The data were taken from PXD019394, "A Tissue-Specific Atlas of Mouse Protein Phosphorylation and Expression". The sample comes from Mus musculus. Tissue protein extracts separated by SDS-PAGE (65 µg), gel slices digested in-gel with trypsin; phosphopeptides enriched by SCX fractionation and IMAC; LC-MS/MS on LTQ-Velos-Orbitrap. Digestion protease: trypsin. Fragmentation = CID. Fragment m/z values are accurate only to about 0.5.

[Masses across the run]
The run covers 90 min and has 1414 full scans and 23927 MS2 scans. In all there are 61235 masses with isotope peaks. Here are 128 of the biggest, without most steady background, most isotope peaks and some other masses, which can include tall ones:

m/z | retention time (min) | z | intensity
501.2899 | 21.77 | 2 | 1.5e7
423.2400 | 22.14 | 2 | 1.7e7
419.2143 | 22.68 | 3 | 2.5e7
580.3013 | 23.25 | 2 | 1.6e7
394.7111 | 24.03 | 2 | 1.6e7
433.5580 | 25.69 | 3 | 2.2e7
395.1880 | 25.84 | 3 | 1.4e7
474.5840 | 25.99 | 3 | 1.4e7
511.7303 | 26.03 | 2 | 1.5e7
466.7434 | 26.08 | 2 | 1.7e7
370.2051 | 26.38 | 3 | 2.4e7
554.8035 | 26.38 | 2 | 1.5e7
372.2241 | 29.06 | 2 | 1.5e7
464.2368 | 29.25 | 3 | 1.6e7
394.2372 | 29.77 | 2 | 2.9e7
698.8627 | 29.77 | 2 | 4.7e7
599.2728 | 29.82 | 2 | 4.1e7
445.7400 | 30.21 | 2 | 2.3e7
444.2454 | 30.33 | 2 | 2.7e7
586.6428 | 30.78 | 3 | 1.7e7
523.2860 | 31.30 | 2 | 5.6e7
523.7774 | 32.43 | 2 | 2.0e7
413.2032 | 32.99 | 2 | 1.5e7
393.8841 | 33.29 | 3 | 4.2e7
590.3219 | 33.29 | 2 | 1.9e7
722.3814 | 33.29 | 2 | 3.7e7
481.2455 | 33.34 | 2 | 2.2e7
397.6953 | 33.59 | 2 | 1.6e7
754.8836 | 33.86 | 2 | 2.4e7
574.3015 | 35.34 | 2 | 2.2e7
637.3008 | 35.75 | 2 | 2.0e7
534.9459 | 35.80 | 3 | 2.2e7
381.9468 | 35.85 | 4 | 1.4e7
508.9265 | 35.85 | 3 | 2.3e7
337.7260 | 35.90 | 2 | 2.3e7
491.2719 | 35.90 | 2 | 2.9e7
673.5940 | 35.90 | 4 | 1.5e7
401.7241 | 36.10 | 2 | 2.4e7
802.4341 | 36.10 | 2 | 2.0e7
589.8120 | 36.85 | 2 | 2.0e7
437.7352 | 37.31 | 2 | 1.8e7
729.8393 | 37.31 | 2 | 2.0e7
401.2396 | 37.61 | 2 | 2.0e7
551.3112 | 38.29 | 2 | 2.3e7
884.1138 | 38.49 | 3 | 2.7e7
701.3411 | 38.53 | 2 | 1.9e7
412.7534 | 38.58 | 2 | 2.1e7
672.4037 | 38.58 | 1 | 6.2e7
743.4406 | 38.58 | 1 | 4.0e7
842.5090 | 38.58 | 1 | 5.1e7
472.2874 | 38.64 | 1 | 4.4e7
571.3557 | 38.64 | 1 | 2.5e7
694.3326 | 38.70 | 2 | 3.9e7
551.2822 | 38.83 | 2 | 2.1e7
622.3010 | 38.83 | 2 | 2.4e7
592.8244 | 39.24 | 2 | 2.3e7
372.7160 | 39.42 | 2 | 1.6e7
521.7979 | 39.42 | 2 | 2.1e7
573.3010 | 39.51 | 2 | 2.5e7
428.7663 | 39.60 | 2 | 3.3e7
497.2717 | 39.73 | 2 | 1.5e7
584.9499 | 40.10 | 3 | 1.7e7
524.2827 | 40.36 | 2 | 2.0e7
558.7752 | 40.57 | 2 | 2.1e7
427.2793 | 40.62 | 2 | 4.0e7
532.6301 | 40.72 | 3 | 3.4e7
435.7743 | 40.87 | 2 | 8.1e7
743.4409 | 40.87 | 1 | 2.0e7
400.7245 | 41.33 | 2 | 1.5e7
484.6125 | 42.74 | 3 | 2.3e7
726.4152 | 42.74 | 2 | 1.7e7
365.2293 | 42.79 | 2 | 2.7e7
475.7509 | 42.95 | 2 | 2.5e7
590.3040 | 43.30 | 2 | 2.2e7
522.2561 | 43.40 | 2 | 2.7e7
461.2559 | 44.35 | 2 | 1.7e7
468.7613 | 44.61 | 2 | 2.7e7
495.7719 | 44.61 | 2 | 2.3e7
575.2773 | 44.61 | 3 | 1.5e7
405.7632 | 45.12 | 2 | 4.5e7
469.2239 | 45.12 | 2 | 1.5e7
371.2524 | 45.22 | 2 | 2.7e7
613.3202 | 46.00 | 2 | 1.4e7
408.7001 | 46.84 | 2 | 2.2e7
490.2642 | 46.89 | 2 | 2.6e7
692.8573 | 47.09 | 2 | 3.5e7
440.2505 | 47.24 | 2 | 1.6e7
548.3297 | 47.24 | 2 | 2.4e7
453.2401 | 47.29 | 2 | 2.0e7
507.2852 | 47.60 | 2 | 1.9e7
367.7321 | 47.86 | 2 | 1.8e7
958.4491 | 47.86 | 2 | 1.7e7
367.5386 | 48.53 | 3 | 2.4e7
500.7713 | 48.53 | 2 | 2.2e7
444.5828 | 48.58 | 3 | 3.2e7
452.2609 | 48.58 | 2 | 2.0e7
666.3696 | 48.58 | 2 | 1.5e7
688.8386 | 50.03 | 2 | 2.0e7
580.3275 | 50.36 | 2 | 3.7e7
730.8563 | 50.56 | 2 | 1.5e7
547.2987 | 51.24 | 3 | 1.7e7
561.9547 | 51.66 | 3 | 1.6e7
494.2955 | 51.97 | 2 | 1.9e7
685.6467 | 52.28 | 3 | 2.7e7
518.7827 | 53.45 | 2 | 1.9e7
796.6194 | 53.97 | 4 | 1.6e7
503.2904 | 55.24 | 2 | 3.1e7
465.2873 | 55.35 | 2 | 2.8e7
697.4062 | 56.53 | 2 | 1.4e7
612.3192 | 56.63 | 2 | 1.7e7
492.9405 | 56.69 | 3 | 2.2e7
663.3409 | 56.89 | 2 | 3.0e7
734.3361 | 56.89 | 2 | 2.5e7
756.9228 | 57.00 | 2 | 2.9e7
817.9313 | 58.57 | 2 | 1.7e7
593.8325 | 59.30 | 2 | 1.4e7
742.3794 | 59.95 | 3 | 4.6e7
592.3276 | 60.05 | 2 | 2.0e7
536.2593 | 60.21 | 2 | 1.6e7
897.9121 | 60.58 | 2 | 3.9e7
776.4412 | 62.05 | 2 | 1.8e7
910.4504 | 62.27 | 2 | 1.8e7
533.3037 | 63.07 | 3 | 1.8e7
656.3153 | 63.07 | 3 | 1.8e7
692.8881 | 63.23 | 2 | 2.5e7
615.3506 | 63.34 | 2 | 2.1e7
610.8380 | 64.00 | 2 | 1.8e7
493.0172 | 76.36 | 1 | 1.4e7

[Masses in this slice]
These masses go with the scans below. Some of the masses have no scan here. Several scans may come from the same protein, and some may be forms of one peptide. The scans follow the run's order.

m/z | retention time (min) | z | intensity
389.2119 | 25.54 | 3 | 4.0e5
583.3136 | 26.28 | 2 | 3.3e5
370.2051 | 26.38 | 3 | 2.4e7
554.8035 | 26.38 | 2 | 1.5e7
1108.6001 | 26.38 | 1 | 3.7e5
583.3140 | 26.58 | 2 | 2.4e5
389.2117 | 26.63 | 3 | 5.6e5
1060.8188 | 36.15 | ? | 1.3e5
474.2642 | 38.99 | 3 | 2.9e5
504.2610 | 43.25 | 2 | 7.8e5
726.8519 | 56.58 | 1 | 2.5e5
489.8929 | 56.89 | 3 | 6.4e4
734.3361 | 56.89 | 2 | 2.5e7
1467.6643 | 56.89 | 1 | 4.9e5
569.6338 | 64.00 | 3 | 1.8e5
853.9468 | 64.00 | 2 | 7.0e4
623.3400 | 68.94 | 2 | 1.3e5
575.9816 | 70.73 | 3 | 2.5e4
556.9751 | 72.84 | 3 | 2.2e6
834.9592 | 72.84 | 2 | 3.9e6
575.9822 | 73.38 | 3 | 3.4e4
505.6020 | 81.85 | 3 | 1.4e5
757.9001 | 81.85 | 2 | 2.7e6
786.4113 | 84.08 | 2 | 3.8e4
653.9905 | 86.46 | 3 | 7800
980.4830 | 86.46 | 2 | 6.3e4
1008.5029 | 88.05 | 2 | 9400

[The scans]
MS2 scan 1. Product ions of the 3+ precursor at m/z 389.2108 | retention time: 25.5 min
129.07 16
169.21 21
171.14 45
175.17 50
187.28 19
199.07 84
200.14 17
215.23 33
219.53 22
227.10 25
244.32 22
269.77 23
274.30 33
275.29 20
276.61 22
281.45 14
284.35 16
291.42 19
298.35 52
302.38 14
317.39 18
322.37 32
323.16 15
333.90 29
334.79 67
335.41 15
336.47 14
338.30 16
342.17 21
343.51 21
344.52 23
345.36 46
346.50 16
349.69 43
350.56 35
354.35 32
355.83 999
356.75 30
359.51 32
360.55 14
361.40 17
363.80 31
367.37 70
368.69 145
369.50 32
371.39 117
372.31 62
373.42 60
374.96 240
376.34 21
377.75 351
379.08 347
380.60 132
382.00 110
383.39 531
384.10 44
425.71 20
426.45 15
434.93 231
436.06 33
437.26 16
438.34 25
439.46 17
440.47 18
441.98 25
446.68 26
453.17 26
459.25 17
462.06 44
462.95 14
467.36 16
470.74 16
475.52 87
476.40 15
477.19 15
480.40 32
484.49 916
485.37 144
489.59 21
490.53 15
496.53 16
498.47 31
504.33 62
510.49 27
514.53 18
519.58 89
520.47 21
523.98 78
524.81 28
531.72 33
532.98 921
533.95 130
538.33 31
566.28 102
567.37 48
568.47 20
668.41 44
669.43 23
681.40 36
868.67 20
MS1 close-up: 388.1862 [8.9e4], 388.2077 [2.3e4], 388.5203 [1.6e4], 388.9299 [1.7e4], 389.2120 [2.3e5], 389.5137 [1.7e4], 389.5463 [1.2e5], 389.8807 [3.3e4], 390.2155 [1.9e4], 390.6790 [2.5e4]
Best hit: TPVSITEH[Carbamidomethyl]PK (prob. 70%)
What each peak is:
ion	m/z
y3	438.34
y5	668.41
y5²⁺	334.79
y7²⁺	434.93
y8²⁺	484.49
y9²⁺	532.98
b2	199.07
y8-H2O²⁺	475.52
a2	171.14
y9³⁺ or b7-H2O²⁺	355.83
prec-H2O³⁺	383.39
y5 M+1	669.43

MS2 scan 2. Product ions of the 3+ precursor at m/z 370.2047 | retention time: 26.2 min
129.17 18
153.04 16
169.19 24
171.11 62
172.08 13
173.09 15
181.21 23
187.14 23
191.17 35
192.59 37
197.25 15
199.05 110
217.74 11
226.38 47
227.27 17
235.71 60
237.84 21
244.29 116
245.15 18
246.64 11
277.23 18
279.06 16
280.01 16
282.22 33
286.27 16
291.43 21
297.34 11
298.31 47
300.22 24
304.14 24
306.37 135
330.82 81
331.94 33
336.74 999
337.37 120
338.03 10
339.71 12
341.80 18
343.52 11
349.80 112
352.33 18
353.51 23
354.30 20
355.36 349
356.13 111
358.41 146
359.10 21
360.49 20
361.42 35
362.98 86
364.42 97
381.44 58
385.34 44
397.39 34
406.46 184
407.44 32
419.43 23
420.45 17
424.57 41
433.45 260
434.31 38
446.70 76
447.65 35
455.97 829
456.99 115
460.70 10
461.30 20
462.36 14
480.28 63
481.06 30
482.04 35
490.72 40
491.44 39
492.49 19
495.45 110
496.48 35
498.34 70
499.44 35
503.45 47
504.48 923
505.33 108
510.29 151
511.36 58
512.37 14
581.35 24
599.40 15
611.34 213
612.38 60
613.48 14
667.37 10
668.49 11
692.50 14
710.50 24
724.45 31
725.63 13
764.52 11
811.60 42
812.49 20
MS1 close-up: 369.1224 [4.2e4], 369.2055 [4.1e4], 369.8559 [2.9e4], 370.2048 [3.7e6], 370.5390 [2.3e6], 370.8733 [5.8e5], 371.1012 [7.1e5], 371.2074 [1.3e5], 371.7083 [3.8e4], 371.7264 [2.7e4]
Best hit: TPVSITEHPK (prob. 99%)
What each peak is:
ion	m/z
y2	244.29
y4	510.29
y5	611.34
y5²⁺	306.37
y6	724.45
y6²⁺	362.98
y7	811.60
y7²⁺	406.46
y8²⁺	455.97
y9²⁺	504.48
y9³⁺	336.74
b2	199.05
b4	385.34
b5	498.34
b6²⁺	300.22
b8²⁺	433.45
y9-H2O²⁺	495.45
b5-H2O	480.28
b6-H2O	581.35
a2	171.11
y4 M+1	511.36
y5 M+1	612.38
y6 M+1	725.63
y7 M+1	812.49

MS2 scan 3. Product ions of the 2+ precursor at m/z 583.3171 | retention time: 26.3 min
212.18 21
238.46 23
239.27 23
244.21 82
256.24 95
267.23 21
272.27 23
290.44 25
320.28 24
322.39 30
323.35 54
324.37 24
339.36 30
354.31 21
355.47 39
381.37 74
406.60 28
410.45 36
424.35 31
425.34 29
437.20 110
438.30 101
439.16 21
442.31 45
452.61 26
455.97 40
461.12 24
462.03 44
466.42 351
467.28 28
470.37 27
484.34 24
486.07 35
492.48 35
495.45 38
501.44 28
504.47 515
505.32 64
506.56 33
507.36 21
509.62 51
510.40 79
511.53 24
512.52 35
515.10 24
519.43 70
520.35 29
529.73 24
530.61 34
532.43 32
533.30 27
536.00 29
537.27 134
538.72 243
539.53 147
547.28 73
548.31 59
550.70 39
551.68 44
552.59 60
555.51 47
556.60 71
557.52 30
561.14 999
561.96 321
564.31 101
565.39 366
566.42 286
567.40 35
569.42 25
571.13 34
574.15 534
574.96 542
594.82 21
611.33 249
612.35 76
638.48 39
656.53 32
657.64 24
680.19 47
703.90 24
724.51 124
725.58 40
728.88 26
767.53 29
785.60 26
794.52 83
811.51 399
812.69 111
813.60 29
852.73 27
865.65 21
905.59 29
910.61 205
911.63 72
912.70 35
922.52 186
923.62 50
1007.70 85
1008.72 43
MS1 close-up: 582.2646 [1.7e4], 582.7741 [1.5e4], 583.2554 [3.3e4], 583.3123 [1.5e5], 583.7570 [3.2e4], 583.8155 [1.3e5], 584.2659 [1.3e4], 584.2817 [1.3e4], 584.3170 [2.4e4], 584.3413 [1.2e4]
Against scan 2, this peptide measures about 57.03 Da heavier. Recurring here: that scan's y2, y4, y5, y6, y7 and y9²⁺. Moved by the same mass: scan 2's b2 to 256.24, b4 to 442.31, b5 to 555.51.
Best hit: [Carbamidomethyl]-TPVSITEHPK (prob. 80%)
What each peak is:
ion	m/z
y2	244.21
y3	381.37
y4	510.40
y5	611.33
y6	724.51
y7	811.51
y8	910.61
y9	1007.70
y9²⁺	504.47
b2	256.24
b4	442.31
b5	555.51
b6	656.53
b7	785.60
b8	922.52
y7-NH3	794.52
b4-H2O	424.35
b6-H2O	638.48
b7-H2O	767.53
prec-H2O²⁺	574.15
y4 M+1	511.53
y5 M+1	612.35
y6 M+1	725.58
y7 M+1	812.69
y8 M+1	911.63
b8 M+1	923.62
y9 M+1	1008.72

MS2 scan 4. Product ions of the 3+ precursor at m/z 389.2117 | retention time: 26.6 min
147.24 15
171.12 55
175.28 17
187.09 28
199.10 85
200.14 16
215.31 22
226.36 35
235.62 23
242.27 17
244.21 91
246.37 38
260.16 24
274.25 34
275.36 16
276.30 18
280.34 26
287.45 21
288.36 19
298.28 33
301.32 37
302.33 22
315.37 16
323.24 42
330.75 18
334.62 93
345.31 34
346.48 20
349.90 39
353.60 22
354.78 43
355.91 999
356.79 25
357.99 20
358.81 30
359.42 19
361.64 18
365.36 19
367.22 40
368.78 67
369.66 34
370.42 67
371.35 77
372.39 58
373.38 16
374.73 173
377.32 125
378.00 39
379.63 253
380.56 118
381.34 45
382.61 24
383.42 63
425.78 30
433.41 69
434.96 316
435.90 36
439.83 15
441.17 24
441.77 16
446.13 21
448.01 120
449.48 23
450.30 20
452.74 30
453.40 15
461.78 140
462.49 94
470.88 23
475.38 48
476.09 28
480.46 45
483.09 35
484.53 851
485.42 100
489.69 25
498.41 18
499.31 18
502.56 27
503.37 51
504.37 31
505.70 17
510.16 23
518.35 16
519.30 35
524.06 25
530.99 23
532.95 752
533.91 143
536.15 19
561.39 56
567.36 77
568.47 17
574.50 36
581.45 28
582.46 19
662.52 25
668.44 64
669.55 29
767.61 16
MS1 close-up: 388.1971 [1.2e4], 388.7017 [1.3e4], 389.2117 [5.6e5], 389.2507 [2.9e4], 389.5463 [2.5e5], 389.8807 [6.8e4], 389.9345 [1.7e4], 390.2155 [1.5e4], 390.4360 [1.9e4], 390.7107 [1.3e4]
Compared with scan 2, the neutral mass is about 57.02 Da heavier. Recurring here: that scan's b2 and y2. Shifted by that mass, divided by the ion's charge: that scan's b8²⁺ to 461.78, y4 to 567.36, y5 to 668.44, y5²⁺ to 334.62, y7²⁺ to 434.96.
Best hit: TPVSITE[Carbamidomethyl]HPK (prob. 65%); alternatively TPVSITEH[Carbamidomethyl]PK (prob. 5%)
The fragments leave the site open.
What each peak is for the leading candidate:
ion	m/z
y2	244.21
y4	567.36
y5	668.44
y5²⁺	334.62
y7²⁺	434.96
y8²⁺	484.53
y9²⁺	532.95
y9³⁺	355.91
b2	199.10
b3	298.28
b8²⁺	461.78
y4 M+1	568.47
y5 M+1	669.55

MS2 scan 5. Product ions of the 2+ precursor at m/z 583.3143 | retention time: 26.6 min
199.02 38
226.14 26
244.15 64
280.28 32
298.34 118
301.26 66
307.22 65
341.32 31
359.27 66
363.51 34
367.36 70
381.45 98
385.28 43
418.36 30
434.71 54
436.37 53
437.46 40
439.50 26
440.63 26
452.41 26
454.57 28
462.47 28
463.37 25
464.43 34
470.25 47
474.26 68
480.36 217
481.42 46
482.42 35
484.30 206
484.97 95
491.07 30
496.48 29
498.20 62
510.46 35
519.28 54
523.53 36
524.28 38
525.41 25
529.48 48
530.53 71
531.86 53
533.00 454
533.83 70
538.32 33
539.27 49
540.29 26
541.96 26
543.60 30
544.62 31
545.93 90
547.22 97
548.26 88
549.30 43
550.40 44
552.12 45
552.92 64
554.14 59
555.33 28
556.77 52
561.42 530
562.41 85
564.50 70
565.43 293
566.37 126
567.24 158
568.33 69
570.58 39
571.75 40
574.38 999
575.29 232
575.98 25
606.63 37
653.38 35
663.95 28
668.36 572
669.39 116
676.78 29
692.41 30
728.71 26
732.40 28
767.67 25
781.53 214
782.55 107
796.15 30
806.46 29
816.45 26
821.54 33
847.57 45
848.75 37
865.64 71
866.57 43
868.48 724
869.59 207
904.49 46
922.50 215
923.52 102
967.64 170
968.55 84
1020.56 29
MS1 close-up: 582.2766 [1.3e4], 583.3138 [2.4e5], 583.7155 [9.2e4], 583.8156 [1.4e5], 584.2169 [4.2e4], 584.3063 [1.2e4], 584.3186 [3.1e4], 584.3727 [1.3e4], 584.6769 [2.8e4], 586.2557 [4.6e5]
Relative to scan 2, the neutral mass is about 57.02 Da heavier. Recurring here: that scan's b4 and y2. Moved by the same mass, divided by the ion's charge: scan 2's y4 to 567.24, y5 to 668.36, y6 to 781.53, y7 to 868.48, y8²⁺ to 484.30.
Best hit: TPVSITE[Carbamidomethyl]HPK (prob. 65%); alternatively TPVSITEH[Carbamidomethyl]PK (prob. 10%)
The fragments leave the site open.
What each peak is for the leading candidate:
ion	m/z
y2	244.15
y3	381.45
y4	567.24
y5	668.36
y6	781.53
y7	868.48
y8	967.64
y8²⁺	484.30
y9²⁺	533.00
b3	298.34
b4	385.28
b8	922.50
b3-H2O	280.28
b4-H2O	367.36
b5-H2O	480.36
b8-H2O	904.49
prec-H2O²⁺	574.38
b5-H2O M+1	481.42
y4 M+1	568.33
y5 M+1	669.39
y6 M+1	782.55
y7 M+1	869.59
b8 M+1	923.52
y8 M+1	968.55

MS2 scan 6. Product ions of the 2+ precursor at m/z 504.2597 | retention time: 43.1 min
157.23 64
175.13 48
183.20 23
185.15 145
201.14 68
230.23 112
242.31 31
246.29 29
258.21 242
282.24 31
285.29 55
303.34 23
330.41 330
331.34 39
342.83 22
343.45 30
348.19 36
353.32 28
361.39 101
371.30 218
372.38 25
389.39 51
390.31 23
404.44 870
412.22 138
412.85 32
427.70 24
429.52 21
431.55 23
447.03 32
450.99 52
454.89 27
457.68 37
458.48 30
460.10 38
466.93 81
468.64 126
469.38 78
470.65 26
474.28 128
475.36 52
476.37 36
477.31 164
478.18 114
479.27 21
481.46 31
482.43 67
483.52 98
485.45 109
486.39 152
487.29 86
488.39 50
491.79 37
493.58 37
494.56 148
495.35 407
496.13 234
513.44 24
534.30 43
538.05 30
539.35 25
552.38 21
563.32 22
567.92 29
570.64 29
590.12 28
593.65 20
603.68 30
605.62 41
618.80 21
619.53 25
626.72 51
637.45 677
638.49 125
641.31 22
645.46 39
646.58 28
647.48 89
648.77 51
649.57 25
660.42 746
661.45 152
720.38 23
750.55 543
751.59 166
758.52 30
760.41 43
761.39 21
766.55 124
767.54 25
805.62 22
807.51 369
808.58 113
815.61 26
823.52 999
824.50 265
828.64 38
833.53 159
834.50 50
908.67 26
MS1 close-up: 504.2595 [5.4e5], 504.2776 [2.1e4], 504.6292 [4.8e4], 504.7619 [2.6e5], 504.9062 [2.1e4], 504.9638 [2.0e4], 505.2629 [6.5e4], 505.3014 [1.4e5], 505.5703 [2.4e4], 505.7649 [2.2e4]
Best hit: ALGEYLE[Carbamidomethyl]R (prob. 90%)
What each peak is:
ion	m/z
y1	175.13
y2	361.39
y3	474.28
y4	637.45
y5	766.55
y6	823.52
y6²⁺	412.22
b2	185.15
b3	242.31
b4	371.30
b5	534.30
b6	647.48
b7	833.53
b4-H2O	353.32
prec-H2O²⁺	495.35
b4 M+1	372.38
y3 M+1	475.36
y4 M+1	638.49
y5 M+1	767.54
y6 M+1	824.50
b7 M+1	834.50

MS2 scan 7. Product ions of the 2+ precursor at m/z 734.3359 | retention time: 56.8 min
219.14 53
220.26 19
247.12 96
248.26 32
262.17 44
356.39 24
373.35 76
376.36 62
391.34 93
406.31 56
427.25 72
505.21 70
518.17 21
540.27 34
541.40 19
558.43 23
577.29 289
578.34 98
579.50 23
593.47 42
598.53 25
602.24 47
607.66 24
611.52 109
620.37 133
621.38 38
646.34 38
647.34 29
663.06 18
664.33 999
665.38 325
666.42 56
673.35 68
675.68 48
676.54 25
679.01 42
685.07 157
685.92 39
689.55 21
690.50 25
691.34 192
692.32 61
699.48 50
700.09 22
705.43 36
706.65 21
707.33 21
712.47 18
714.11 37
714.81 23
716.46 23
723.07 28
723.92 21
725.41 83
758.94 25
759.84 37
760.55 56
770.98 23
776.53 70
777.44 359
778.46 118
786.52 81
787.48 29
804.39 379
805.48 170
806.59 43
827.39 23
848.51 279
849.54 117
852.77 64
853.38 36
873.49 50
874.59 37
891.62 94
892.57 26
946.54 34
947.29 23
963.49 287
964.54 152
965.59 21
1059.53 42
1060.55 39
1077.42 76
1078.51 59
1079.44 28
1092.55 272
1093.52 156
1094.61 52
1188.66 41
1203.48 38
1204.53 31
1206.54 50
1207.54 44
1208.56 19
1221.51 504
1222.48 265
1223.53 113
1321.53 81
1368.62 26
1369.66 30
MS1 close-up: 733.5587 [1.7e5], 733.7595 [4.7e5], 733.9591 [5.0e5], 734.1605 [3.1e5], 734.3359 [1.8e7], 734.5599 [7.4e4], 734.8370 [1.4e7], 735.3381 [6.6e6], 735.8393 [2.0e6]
Best hit: VFEEDALSWEDK (prob. 99%)
What each peak is:
ion	m/z
y2	262.17
y3	391.34
y4	577.29
y5	664.33
y6	777.44
y7	848.51
y8	963.49
y9	1092.55
y10	1221.51
y10²⁺	611.52
y11	1368.62
y11²⁺	685.07
b2	247.12
b3	376.36
b4	505.21
b5	620.37
b6	691.34
b7	804.39
b8	891.62
b10	1206.54
b11	1321.53
y5-H2O	646.34
y8-NH3	946.54
y10-H2O	1203.48
b6-H2O	673.35
b7-H2O	786.52
b8-H2O	873.49
b9-H2O	1059.53
b10-H2O	1188.66
a2	219.14
prec-H2O²⁺	725.41
y4 M+1	578.34
b5 M+1	621.38
y5 M+1	665.38
b6 M+1	692.32
y6 M+1	778.46
b7-H2O M+1	787.48
b7 M+1	805.48
y7 M+1	849.54
b8 M+1	892.57
y8 M+1	964.54
y9 M+1	1093.52
b10 M+1	1207.54
y10 M+1	1222.48

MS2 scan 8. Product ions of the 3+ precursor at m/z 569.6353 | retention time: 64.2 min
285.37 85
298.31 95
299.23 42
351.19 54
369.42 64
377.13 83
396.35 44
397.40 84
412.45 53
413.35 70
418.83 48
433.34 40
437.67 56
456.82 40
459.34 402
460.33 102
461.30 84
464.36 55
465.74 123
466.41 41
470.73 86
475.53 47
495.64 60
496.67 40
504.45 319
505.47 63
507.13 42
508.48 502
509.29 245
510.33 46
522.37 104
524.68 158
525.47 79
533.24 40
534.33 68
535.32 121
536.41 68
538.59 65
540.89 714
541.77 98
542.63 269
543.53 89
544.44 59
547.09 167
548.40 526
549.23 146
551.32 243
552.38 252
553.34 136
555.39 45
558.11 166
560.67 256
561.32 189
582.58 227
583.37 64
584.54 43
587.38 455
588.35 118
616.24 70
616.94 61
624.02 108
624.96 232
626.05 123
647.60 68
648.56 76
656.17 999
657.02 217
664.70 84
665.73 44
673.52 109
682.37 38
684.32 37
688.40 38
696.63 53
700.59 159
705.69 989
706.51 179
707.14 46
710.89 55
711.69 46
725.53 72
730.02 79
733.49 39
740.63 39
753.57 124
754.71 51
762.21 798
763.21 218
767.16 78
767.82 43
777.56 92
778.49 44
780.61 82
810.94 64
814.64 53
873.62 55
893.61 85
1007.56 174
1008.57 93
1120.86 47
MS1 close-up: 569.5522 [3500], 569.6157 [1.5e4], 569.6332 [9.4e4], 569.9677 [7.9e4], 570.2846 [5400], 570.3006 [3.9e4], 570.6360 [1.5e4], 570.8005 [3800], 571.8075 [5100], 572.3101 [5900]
Best hit: SPLVM[Oxidation]DVLNIQGVQR, carrying a sodium ion in place of a proton (+21.982 Da) at an undetermined site (prob. 90%)
What each peak is:
ion	m/z
y4	459.34
y5	587.38
y6	700.59
y7	814.64
y8²⁺	464.36
y10²⁺	582.58
y11²⁺	656.17
y12²⁺	705.69
y13²⁺	762.21
b3	298.31
b4	397.40
b7	780.61
b8	893.61
b9	1007.56
b9²⁺	504.45
b11²⁺	624.96
y4 M+1	460.33
y5 M+1	588.35
b9 M+1	1008.57

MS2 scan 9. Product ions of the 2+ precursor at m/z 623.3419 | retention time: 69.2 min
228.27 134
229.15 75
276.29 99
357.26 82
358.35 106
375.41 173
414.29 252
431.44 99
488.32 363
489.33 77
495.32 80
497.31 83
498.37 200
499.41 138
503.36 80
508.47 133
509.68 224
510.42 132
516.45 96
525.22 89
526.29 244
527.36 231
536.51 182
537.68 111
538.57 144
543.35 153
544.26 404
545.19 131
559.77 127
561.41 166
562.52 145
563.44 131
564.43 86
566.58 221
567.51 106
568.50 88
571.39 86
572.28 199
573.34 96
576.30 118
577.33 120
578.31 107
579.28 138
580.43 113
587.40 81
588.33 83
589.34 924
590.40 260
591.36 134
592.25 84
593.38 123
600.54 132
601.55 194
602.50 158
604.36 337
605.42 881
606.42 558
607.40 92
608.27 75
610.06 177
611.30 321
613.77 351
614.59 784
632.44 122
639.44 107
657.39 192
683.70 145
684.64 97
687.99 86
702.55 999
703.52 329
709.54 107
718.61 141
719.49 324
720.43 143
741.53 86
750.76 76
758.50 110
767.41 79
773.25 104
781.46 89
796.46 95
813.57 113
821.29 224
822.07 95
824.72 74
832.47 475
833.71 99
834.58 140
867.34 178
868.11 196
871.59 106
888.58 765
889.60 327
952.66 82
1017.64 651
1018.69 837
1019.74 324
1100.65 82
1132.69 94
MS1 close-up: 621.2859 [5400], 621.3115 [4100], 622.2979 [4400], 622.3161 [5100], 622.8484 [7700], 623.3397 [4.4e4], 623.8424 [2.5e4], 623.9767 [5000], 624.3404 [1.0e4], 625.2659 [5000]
Best hit: IN[Deamidated]EWLTLVEK (prob. 95%)
What each peak is:
ion	m/z
y2	276.29
y4	488.32
y5	589.34
y6	702.55
y7	888.58
y8	1017.64
y9	1132.69
b2	229.15
b4	544.26
b5	657.39
b6	758.50
b7	871.59
y3-H2O	357.26
y5-H2O	571.39
b4-H2O	526.29
prec-H2O²⁺	614.59
y4 M+1	489.33
b4 M+1	545.19
y5 M+1	590.40
y6 M+1	703.52
y7 M+1	889.60

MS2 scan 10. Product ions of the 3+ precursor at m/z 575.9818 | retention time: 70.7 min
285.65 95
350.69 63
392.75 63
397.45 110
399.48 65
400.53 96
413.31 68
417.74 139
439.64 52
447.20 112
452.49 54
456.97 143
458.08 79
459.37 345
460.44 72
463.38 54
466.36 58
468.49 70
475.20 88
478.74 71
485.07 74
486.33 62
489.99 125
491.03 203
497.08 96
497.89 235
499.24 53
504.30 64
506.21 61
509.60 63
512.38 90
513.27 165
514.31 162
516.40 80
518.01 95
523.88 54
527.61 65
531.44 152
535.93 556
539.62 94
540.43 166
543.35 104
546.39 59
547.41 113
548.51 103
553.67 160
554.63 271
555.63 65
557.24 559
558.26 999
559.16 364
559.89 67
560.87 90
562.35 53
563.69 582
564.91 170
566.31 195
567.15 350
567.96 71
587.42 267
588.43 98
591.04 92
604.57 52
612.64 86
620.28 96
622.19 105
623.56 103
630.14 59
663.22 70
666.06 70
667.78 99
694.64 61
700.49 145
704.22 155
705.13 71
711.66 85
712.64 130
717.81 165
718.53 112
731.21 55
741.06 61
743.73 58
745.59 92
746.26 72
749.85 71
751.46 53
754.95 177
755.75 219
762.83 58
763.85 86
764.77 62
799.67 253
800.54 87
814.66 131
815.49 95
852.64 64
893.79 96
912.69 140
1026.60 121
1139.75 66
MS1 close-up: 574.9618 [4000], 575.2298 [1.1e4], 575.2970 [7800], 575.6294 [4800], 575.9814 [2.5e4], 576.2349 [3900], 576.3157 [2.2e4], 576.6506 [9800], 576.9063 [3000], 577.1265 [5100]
Best hit: [Carbamidomethyl]-SPLVMDVLNIQGVQR (prob. 20%); alternatively SPLVMD[Carbamidomethyl]VLNIQGVQR (prob. 15%)
The fragments leave the site open.
What each peak is for the leading candidate:
ion	m/z
y4	459.37
y5	587.42
y6	700.49
y7	814.66
b7²⁺	400.53
b8²⁺	456.97
b10	1139.75
b13²⁺	712.64
b9 or y9	1026.60
y4 M+1	460.44
y5 M+1	588.43

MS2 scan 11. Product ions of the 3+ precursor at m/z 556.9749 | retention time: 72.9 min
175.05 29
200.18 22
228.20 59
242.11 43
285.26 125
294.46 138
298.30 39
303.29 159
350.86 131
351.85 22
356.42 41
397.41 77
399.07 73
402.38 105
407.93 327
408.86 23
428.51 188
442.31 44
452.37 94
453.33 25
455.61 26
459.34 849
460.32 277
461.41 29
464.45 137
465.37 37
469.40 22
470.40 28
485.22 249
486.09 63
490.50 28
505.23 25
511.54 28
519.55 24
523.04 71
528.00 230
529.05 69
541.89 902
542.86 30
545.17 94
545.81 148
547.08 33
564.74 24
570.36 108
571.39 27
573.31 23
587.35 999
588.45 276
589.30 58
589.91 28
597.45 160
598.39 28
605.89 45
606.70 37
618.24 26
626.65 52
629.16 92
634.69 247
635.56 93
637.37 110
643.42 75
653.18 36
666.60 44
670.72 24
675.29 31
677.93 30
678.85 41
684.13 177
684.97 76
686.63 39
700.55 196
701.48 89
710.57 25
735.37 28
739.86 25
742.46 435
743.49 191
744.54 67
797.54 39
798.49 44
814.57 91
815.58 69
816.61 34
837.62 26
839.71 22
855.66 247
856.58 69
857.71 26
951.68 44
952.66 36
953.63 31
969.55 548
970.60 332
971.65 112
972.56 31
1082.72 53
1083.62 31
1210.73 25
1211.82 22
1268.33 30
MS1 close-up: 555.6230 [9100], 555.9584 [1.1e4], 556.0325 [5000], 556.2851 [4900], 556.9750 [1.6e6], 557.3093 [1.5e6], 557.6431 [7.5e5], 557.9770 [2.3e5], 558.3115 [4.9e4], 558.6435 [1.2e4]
Against scan 8, the neutral mass is about 37.98 Da lighter. Shared peaks include scan 8's b3, b4, y4, y5, y6, y7 and y8²⁺. Shifted by that mass, divided by the ion's charge: scan 8's b7 to 742.46, b8 to 855.66, b9 to 969.55, b9²⁺ to 485.22, b11²⁺ to 605.89.
Best hit: SPLVMDVLNIQGVQR (prob. 99%)
What each peak is:
ion	m/z
y2	303.29
y3	402.38
y4	459.34
y5	587.35
y5²⁺	294.46
y6	700.55
y6²⁺	350.86
y7	814.57
y7²⁺	407.93
y8²⁺	464.45
y12²⁺	686.63
b3	298.30
b4	397.41
b6	643.42
b7	742.46
b8	855.66
b8²⁺	428.51
b9	969.55
b9²⁺	485.22
b10	1082.72
b10²⁺	541.89
b11	1210.73
b11²⁺	605.89
b12²⁺	634.69
b13²⁺	684.13
y2-H2O	285.26
y4-NH3	442.31
y5-NH3	570.36
y4 M+1	460.32
y5 M+1	588.45
y6 M+1	701.48
b7 M+1	743.49
b8 M+1	856.58
b9 M+1	970.60
b10 M+1	1083.62
b11 M+1	1211.82

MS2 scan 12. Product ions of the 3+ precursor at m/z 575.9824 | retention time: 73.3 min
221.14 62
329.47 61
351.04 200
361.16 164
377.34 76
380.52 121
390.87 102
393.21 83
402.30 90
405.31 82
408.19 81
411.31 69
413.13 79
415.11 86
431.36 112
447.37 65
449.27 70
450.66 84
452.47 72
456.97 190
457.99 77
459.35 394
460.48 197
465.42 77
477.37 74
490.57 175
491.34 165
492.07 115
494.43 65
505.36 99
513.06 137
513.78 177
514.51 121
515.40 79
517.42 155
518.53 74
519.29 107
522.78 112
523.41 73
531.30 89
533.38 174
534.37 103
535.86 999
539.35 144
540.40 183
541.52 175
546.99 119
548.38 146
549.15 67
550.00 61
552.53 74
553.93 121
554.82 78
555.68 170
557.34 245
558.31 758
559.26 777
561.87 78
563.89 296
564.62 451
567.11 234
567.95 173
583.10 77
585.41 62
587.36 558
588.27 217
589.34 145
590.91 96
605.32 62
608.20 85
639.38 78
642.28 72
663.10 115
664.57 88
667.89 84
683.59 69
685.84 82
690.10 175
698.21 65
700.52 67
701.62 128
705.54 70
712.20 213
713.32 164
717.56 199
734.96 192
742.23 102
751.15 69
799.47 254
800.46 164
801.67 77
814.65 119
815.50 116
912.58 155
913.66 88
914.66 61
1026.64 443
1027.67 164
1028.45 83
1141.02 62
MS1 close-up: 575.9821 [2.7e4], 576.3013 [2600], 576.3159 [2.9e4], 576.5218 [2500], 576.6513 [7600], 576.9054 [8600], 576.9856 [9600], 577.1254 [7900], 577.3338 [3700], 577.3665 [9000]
Relative to scan 11, the neutral mass is about 57.02 Da heavier. Shared peaks include that scan's y3, y4, y5 and y7. Shifted by that mass, divided by the ion's charge: that scan's b7 to 799.47, b8 to 912.58, b8²⁺ to 456.97, b12²⁺ to 663.10.
Best hit: [Carbamidomethyl]-SPLVMDVLNIQGVQR (prob. 60%)
What each peak is:
ion	m/z
y3	402.30
y4	459.35
y5	587.36
y7	814.65
y9	1026.64
b5	585.41
b7	799.47
b8	912.58
b8²⁺	456.97
b12²⁺	663.10
a5	557.34
y9²⁺ or b9²⁺	513.78
y5 M+1	588.27
b7 M+1	800.46
b8 M+1	913.66
y9 M+1	1027.67

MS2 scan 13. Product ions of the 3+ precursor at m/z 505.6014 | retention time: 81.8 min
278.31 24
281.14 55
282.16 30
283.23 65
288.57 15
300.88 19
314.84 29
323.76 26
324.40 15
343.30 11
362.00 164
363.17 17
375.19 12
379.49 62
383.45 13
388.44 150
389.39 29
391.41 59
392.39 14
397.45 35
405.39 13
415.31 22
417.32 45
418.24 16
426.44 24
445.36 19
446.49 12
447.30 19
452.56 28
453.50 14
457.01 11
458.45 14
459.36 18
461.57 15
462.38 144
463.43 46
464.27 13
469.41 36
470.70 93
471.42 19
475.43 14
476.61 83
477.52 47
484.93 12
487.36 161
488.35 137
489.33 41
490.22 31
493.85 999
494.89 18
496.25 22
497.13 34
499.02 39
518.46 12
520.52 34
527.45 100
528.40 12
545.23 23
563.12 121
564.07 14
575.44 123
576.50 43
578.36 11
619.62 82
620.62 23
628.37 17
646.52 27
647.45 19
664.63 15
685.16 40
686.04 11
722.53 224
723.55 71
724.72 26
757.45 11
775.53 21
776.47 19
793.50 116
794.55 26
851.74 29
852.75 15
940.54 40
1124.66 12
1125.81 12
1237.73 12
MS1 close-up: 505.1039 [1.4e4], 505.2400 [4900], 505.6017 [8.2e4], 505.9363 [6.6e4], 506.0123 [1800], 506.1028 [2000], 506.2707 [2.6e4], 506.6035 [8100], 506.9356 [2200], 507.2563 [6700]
Best hit: FQSISTEFLALMK (prob. 99%)
What each peak is:
ion	m/z
y2	278.31
y3	391.41
y4	462.38
y5	575.44
y6	722.53
y6²⁺	362.00
y7²⁺	426.44
y8²⁺	476.61
y9²⁺	520.52
b7	793.50
b7²⁺	397.45
b8	940.54
b8²⁺	470.70
b9²⁺	527.45
b10²⁺	563.12
b11²⁺	619.62
y7-H2O²⁺	417.32
b6-H2O²⁺	323.76
b7-H2O	775.53
b7-H2O²⁺	388.44
y3 M+1	392.39
y4 M+1	463.43
y5 M+1	576.50
y6 M+1	723.55
b7 M+1	794.55

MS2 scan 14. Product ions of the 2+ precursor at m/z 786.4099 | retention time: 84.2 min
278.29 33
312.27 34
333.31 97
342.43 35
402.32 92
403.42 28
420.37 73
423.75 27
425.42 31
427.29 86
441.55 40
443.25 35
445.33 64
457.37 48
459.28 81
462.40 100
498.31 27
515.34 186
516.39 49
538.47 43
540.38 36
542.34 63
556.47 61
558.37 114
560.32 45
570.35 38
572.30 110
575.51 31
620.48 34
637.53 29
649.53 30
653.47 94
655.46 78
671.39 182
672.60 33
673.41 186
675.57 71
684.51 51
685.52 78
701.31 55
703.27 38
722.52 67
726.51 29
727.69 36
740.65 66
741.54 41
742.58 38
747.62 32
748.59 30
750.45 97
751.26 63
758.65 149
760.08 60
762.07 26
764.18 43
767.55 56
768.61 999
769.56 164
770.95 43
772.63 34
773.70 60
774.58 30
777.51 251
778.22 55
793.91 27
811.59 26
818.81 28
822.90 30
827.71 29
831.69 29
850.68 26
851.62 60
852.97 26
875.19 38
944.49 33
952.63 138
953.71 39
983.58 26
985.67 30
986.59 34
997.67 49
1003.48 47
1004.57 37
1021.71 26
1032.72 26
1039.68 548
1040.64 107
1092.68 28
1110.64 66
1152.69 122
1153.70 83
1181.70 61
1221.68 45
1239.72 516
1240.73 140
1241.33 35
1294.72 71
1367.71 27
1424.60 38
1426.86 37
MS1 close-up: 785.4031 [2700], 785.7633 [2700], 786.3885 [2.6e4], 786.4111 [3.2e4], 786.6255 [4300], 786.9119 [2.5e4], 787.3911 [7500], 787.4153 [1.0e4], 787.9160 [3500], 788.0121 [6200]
Relative to scan 13, the neutral mass is about 57.02 Da heavier. Shared peaks include that scan's y2, y4, y5 and y6. Shifted by that mass: scan 13's b8 to 997.67.
Best hit: [Carbamidomethyl]-FQSISTEFLALMK (prob. 85%)
What each peak is:
ion	m/z
y2	278.29
y4	462.40
y5	575.51
y6	722.52
y7	851.62
y8	952.63
y9	1039.68
y10	1152.69
y11	1239.72
b2	333.31
b3	420.37
b8	997.67
b9	1110.64
b10	1181.70
b11	1294.72
y4-NH3	445.33
y5-NH3	558.37
y9-H2O	1021.71
y11-H2O	1221.68
b3-H2O	402.32
b4-H2O	515.34
b9-H2O	1092.68
prec-H2O²⁺	777.51
b3-H2O M+1	403.42
y8 M+1	953.71
y9 M+1	1040.64
y10 M+1	1153.70
y11 M+1	1240.73

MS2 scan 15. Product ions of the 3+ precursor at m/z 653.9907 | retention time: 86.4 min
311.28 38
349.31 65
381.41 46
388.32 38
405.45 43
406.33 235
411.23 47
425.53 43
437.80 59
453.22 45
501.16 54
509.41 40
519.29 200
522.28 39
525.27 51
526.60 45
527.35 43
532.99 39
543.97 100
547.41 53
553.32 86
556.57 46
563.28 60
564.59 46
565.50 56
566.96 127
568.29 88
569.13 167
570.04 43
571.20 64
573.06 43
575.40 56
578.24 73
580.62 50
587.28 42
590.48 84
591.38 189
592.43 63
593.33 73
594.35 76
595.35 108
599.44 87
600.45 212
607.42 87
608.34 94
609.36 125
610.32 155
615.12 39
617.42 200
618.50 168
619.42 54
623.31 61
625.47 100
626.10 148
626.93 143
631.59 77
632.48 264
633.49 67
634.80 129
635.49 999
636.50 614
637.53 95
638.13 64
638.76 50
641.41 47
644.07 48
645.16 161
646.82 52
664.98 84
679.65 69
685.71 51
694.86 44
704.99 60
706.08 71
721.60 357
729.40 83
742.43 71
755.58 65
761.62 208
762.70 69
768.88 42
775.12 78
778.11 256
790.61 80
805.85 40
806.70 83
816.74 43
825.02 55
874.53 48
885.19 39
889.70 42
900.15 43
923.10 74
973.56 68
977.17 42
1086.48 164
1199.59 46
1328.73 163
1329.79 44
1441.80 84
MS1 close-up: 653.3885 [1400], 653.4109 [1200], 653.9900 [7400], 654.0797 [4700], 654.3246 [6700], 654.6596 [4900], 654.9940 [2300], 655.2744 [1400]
Best hit: FYFVGDEDLLEIIGN[Deamidated]SK (prob. 95%)
What each peak is:
ion	m/z
y3	349.31
y4	406.33
y5	519.29
y6	632.48
y7	761.62
y8	874.53
b2	311.28
b6	729.40
b8	973.56
b9	1086.48
b9²⁺	543.97
b10	1199.59
b10²⁺	600.45
b11	1328.73
b12	1441.80
b12²⁺	721.60
b13²⁺	778.11
b14²⁺	806.70
y4-H2O	388.32
y11-H2O²⁺	607.42
b10-H2O²⁺	591.38
b11²⁺ or y12-H2O²⁺	664.98
y6 M+1	633.49
y7 M+1	762.70
b11 M+1	1329.79

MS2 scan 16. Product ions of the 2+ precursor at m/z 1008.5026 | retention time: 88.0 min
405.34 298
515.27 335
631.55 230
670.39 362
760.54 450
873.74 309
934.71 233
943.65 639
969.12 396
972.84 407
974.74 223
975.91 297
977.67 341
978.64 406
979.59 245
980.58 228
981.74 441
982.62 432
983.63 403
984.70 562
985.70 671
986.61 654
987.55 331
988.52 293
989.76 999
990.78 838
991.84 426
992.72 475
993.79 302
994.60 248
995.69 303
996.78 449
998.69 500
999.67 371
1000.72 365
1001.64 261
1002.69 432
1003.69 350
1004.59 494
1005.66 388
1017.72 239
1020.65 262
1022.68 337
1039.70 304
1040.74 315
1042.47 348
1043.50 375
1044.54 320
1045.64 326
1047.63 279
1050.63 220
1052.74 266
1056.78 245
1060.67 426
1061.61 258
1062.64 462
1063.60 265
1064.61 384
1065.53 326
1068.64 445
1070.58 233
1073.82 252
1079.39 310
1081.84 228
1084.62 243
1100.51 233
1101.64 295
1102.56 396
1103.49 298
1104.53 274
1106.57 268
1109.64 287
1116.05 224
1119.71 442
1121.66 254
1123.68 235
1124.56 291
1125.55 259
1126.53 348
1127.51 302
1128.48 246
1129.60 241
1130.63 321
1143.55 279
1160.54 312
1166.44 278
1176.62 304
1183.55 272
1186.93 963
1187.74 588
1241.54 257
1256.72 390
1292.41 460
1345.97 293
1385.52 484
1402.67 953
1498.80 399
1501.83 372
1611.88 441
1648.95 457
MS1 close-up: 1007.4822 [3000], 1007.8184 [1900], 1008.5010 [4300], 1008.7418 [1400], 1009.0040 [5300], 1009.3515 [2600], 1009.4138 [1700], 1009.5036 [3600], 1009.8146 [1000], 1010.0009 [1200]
Best hit: [Carbamidomethyl]-FYFVGDEDLLEIIGNSK (prob. 65%)
What each peak is:
ion	m/z
y4	405.34
y6	631.55
y7	760.54
y8	873.74
y9	986.61
y10	1101.64
y12	1345.97
y13	1402.67
y14	1501.83
y15	1648.95
b3	515.27
b9	1143.55
b10	1256.72
b12	1498.80
b13	1611.88
y10-NH3	1084.62
y9 M+1	987.55

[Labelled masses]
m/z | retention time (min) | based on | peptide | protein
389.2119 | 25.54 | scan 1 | TPVSITEH[Carbamidomethyl]PK (uncertain) | Dync1h1, if the peptide is right
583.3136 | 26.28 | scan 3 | [Carbamidomethyl]-TPVSITEHPK (uncertain) | Dync1h1, if the peptide is right
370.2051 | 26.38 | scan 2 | TPVSITEHPK | Dync1h1
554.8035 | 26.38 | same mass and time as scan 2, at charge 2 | TPVSITEHPK | Dync1h1
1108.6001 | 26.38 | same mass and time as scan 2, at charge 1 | TPVSITEHPK | Dync1h1
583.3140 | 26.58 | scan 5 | TPVSITE[Carbamidomethyl]HPK (uncertain) | Dync1h1, if the peptide is right
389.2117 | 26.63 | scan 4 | TPVSITE[Carbamidomethyl]HPK (uncertain) | Dync1h1, if the peptide is right
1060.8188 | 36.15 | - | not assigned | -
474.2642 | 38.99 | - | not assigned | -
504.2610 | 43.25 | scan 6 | ALGEYLE[Carbamidomethyl]R | Dync1h1
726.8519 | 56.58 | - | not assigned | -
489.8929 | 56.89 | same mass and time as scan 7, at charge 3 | VFEEDALSWEDK | Dync1h1
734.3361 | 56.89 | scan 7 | VFEEDALSWEDK | Dync1h1
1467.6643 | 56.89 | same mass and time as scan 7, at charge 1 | VFEEDALSWEDK | Dync1h1
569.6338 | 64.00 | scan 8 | SPLVM[Oxidation]DVLNIQGVQR plus a sodium ion in place of a proton (+21.982 Da), site not determined | Dync1h1
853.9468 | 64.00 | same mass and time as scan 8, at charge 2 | SPLVM[Oxidation]DVLNIQGVQR, carrying a sodium ion in place of a proton (+21.982 Da) at an undetermined site | Dync1h1
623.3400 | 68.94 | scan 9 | IN[Deamidated]EWLTLVEK | Dync1h1
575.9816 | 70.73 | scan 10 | [Carbamidomethyl]-SPLVMDVLNIQGVQR (only a guess) | Dync1h1, if the peptide is right
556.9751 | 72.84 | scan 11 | SPLVMDVLNIQGVQR | Dync1h1
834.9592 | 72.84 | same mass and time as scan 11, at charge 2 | SPLVMDVLNIQGVQR | Dync1h1
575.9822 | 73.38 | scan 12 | [Carbamidomethyl]-SPLVMDVLNIQGVQR (uncertain) | Dync1h1, if the peptide is right
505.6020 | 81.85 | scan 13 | FQSISTEFLALMK | Dync1h1
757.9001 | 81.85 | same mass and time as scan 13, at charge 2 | FQSISTEFLALMK | Dync1h1
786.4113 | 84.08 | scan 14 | [Carbamidomethyl]-FQSISTEFLALMK | Dync1h1
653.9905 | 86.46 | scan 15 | FYFVGDEDLLEIIGN[Deamidated]SK | Dync1h1
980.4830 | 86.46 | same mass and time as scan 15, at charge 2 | FYFVGDEDLLEIIGN[Deamidated]SK | Dync1h1
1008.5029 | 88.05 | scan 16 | [Carbamidomethyl]-FYFVGDEDLLEIIGNSK (uncertain) | Dync1h1, if the peptide is right

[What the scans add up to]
- Scans 2, 6, 7, 8, 9, 11, 13, 14 and 15: 7 peptides of Cytoplasmic dynein 1 heavy chain 1 (Dync1h1, Q9JHU4). These scans cover residues 1513-1524, 1566-1578, 1583-1597, 1612-1619, 1627-1643 and 1686-1705 of its 4644 residues. Scans 1, 3, 4, 5, 10, 12 and 16 may belong here too.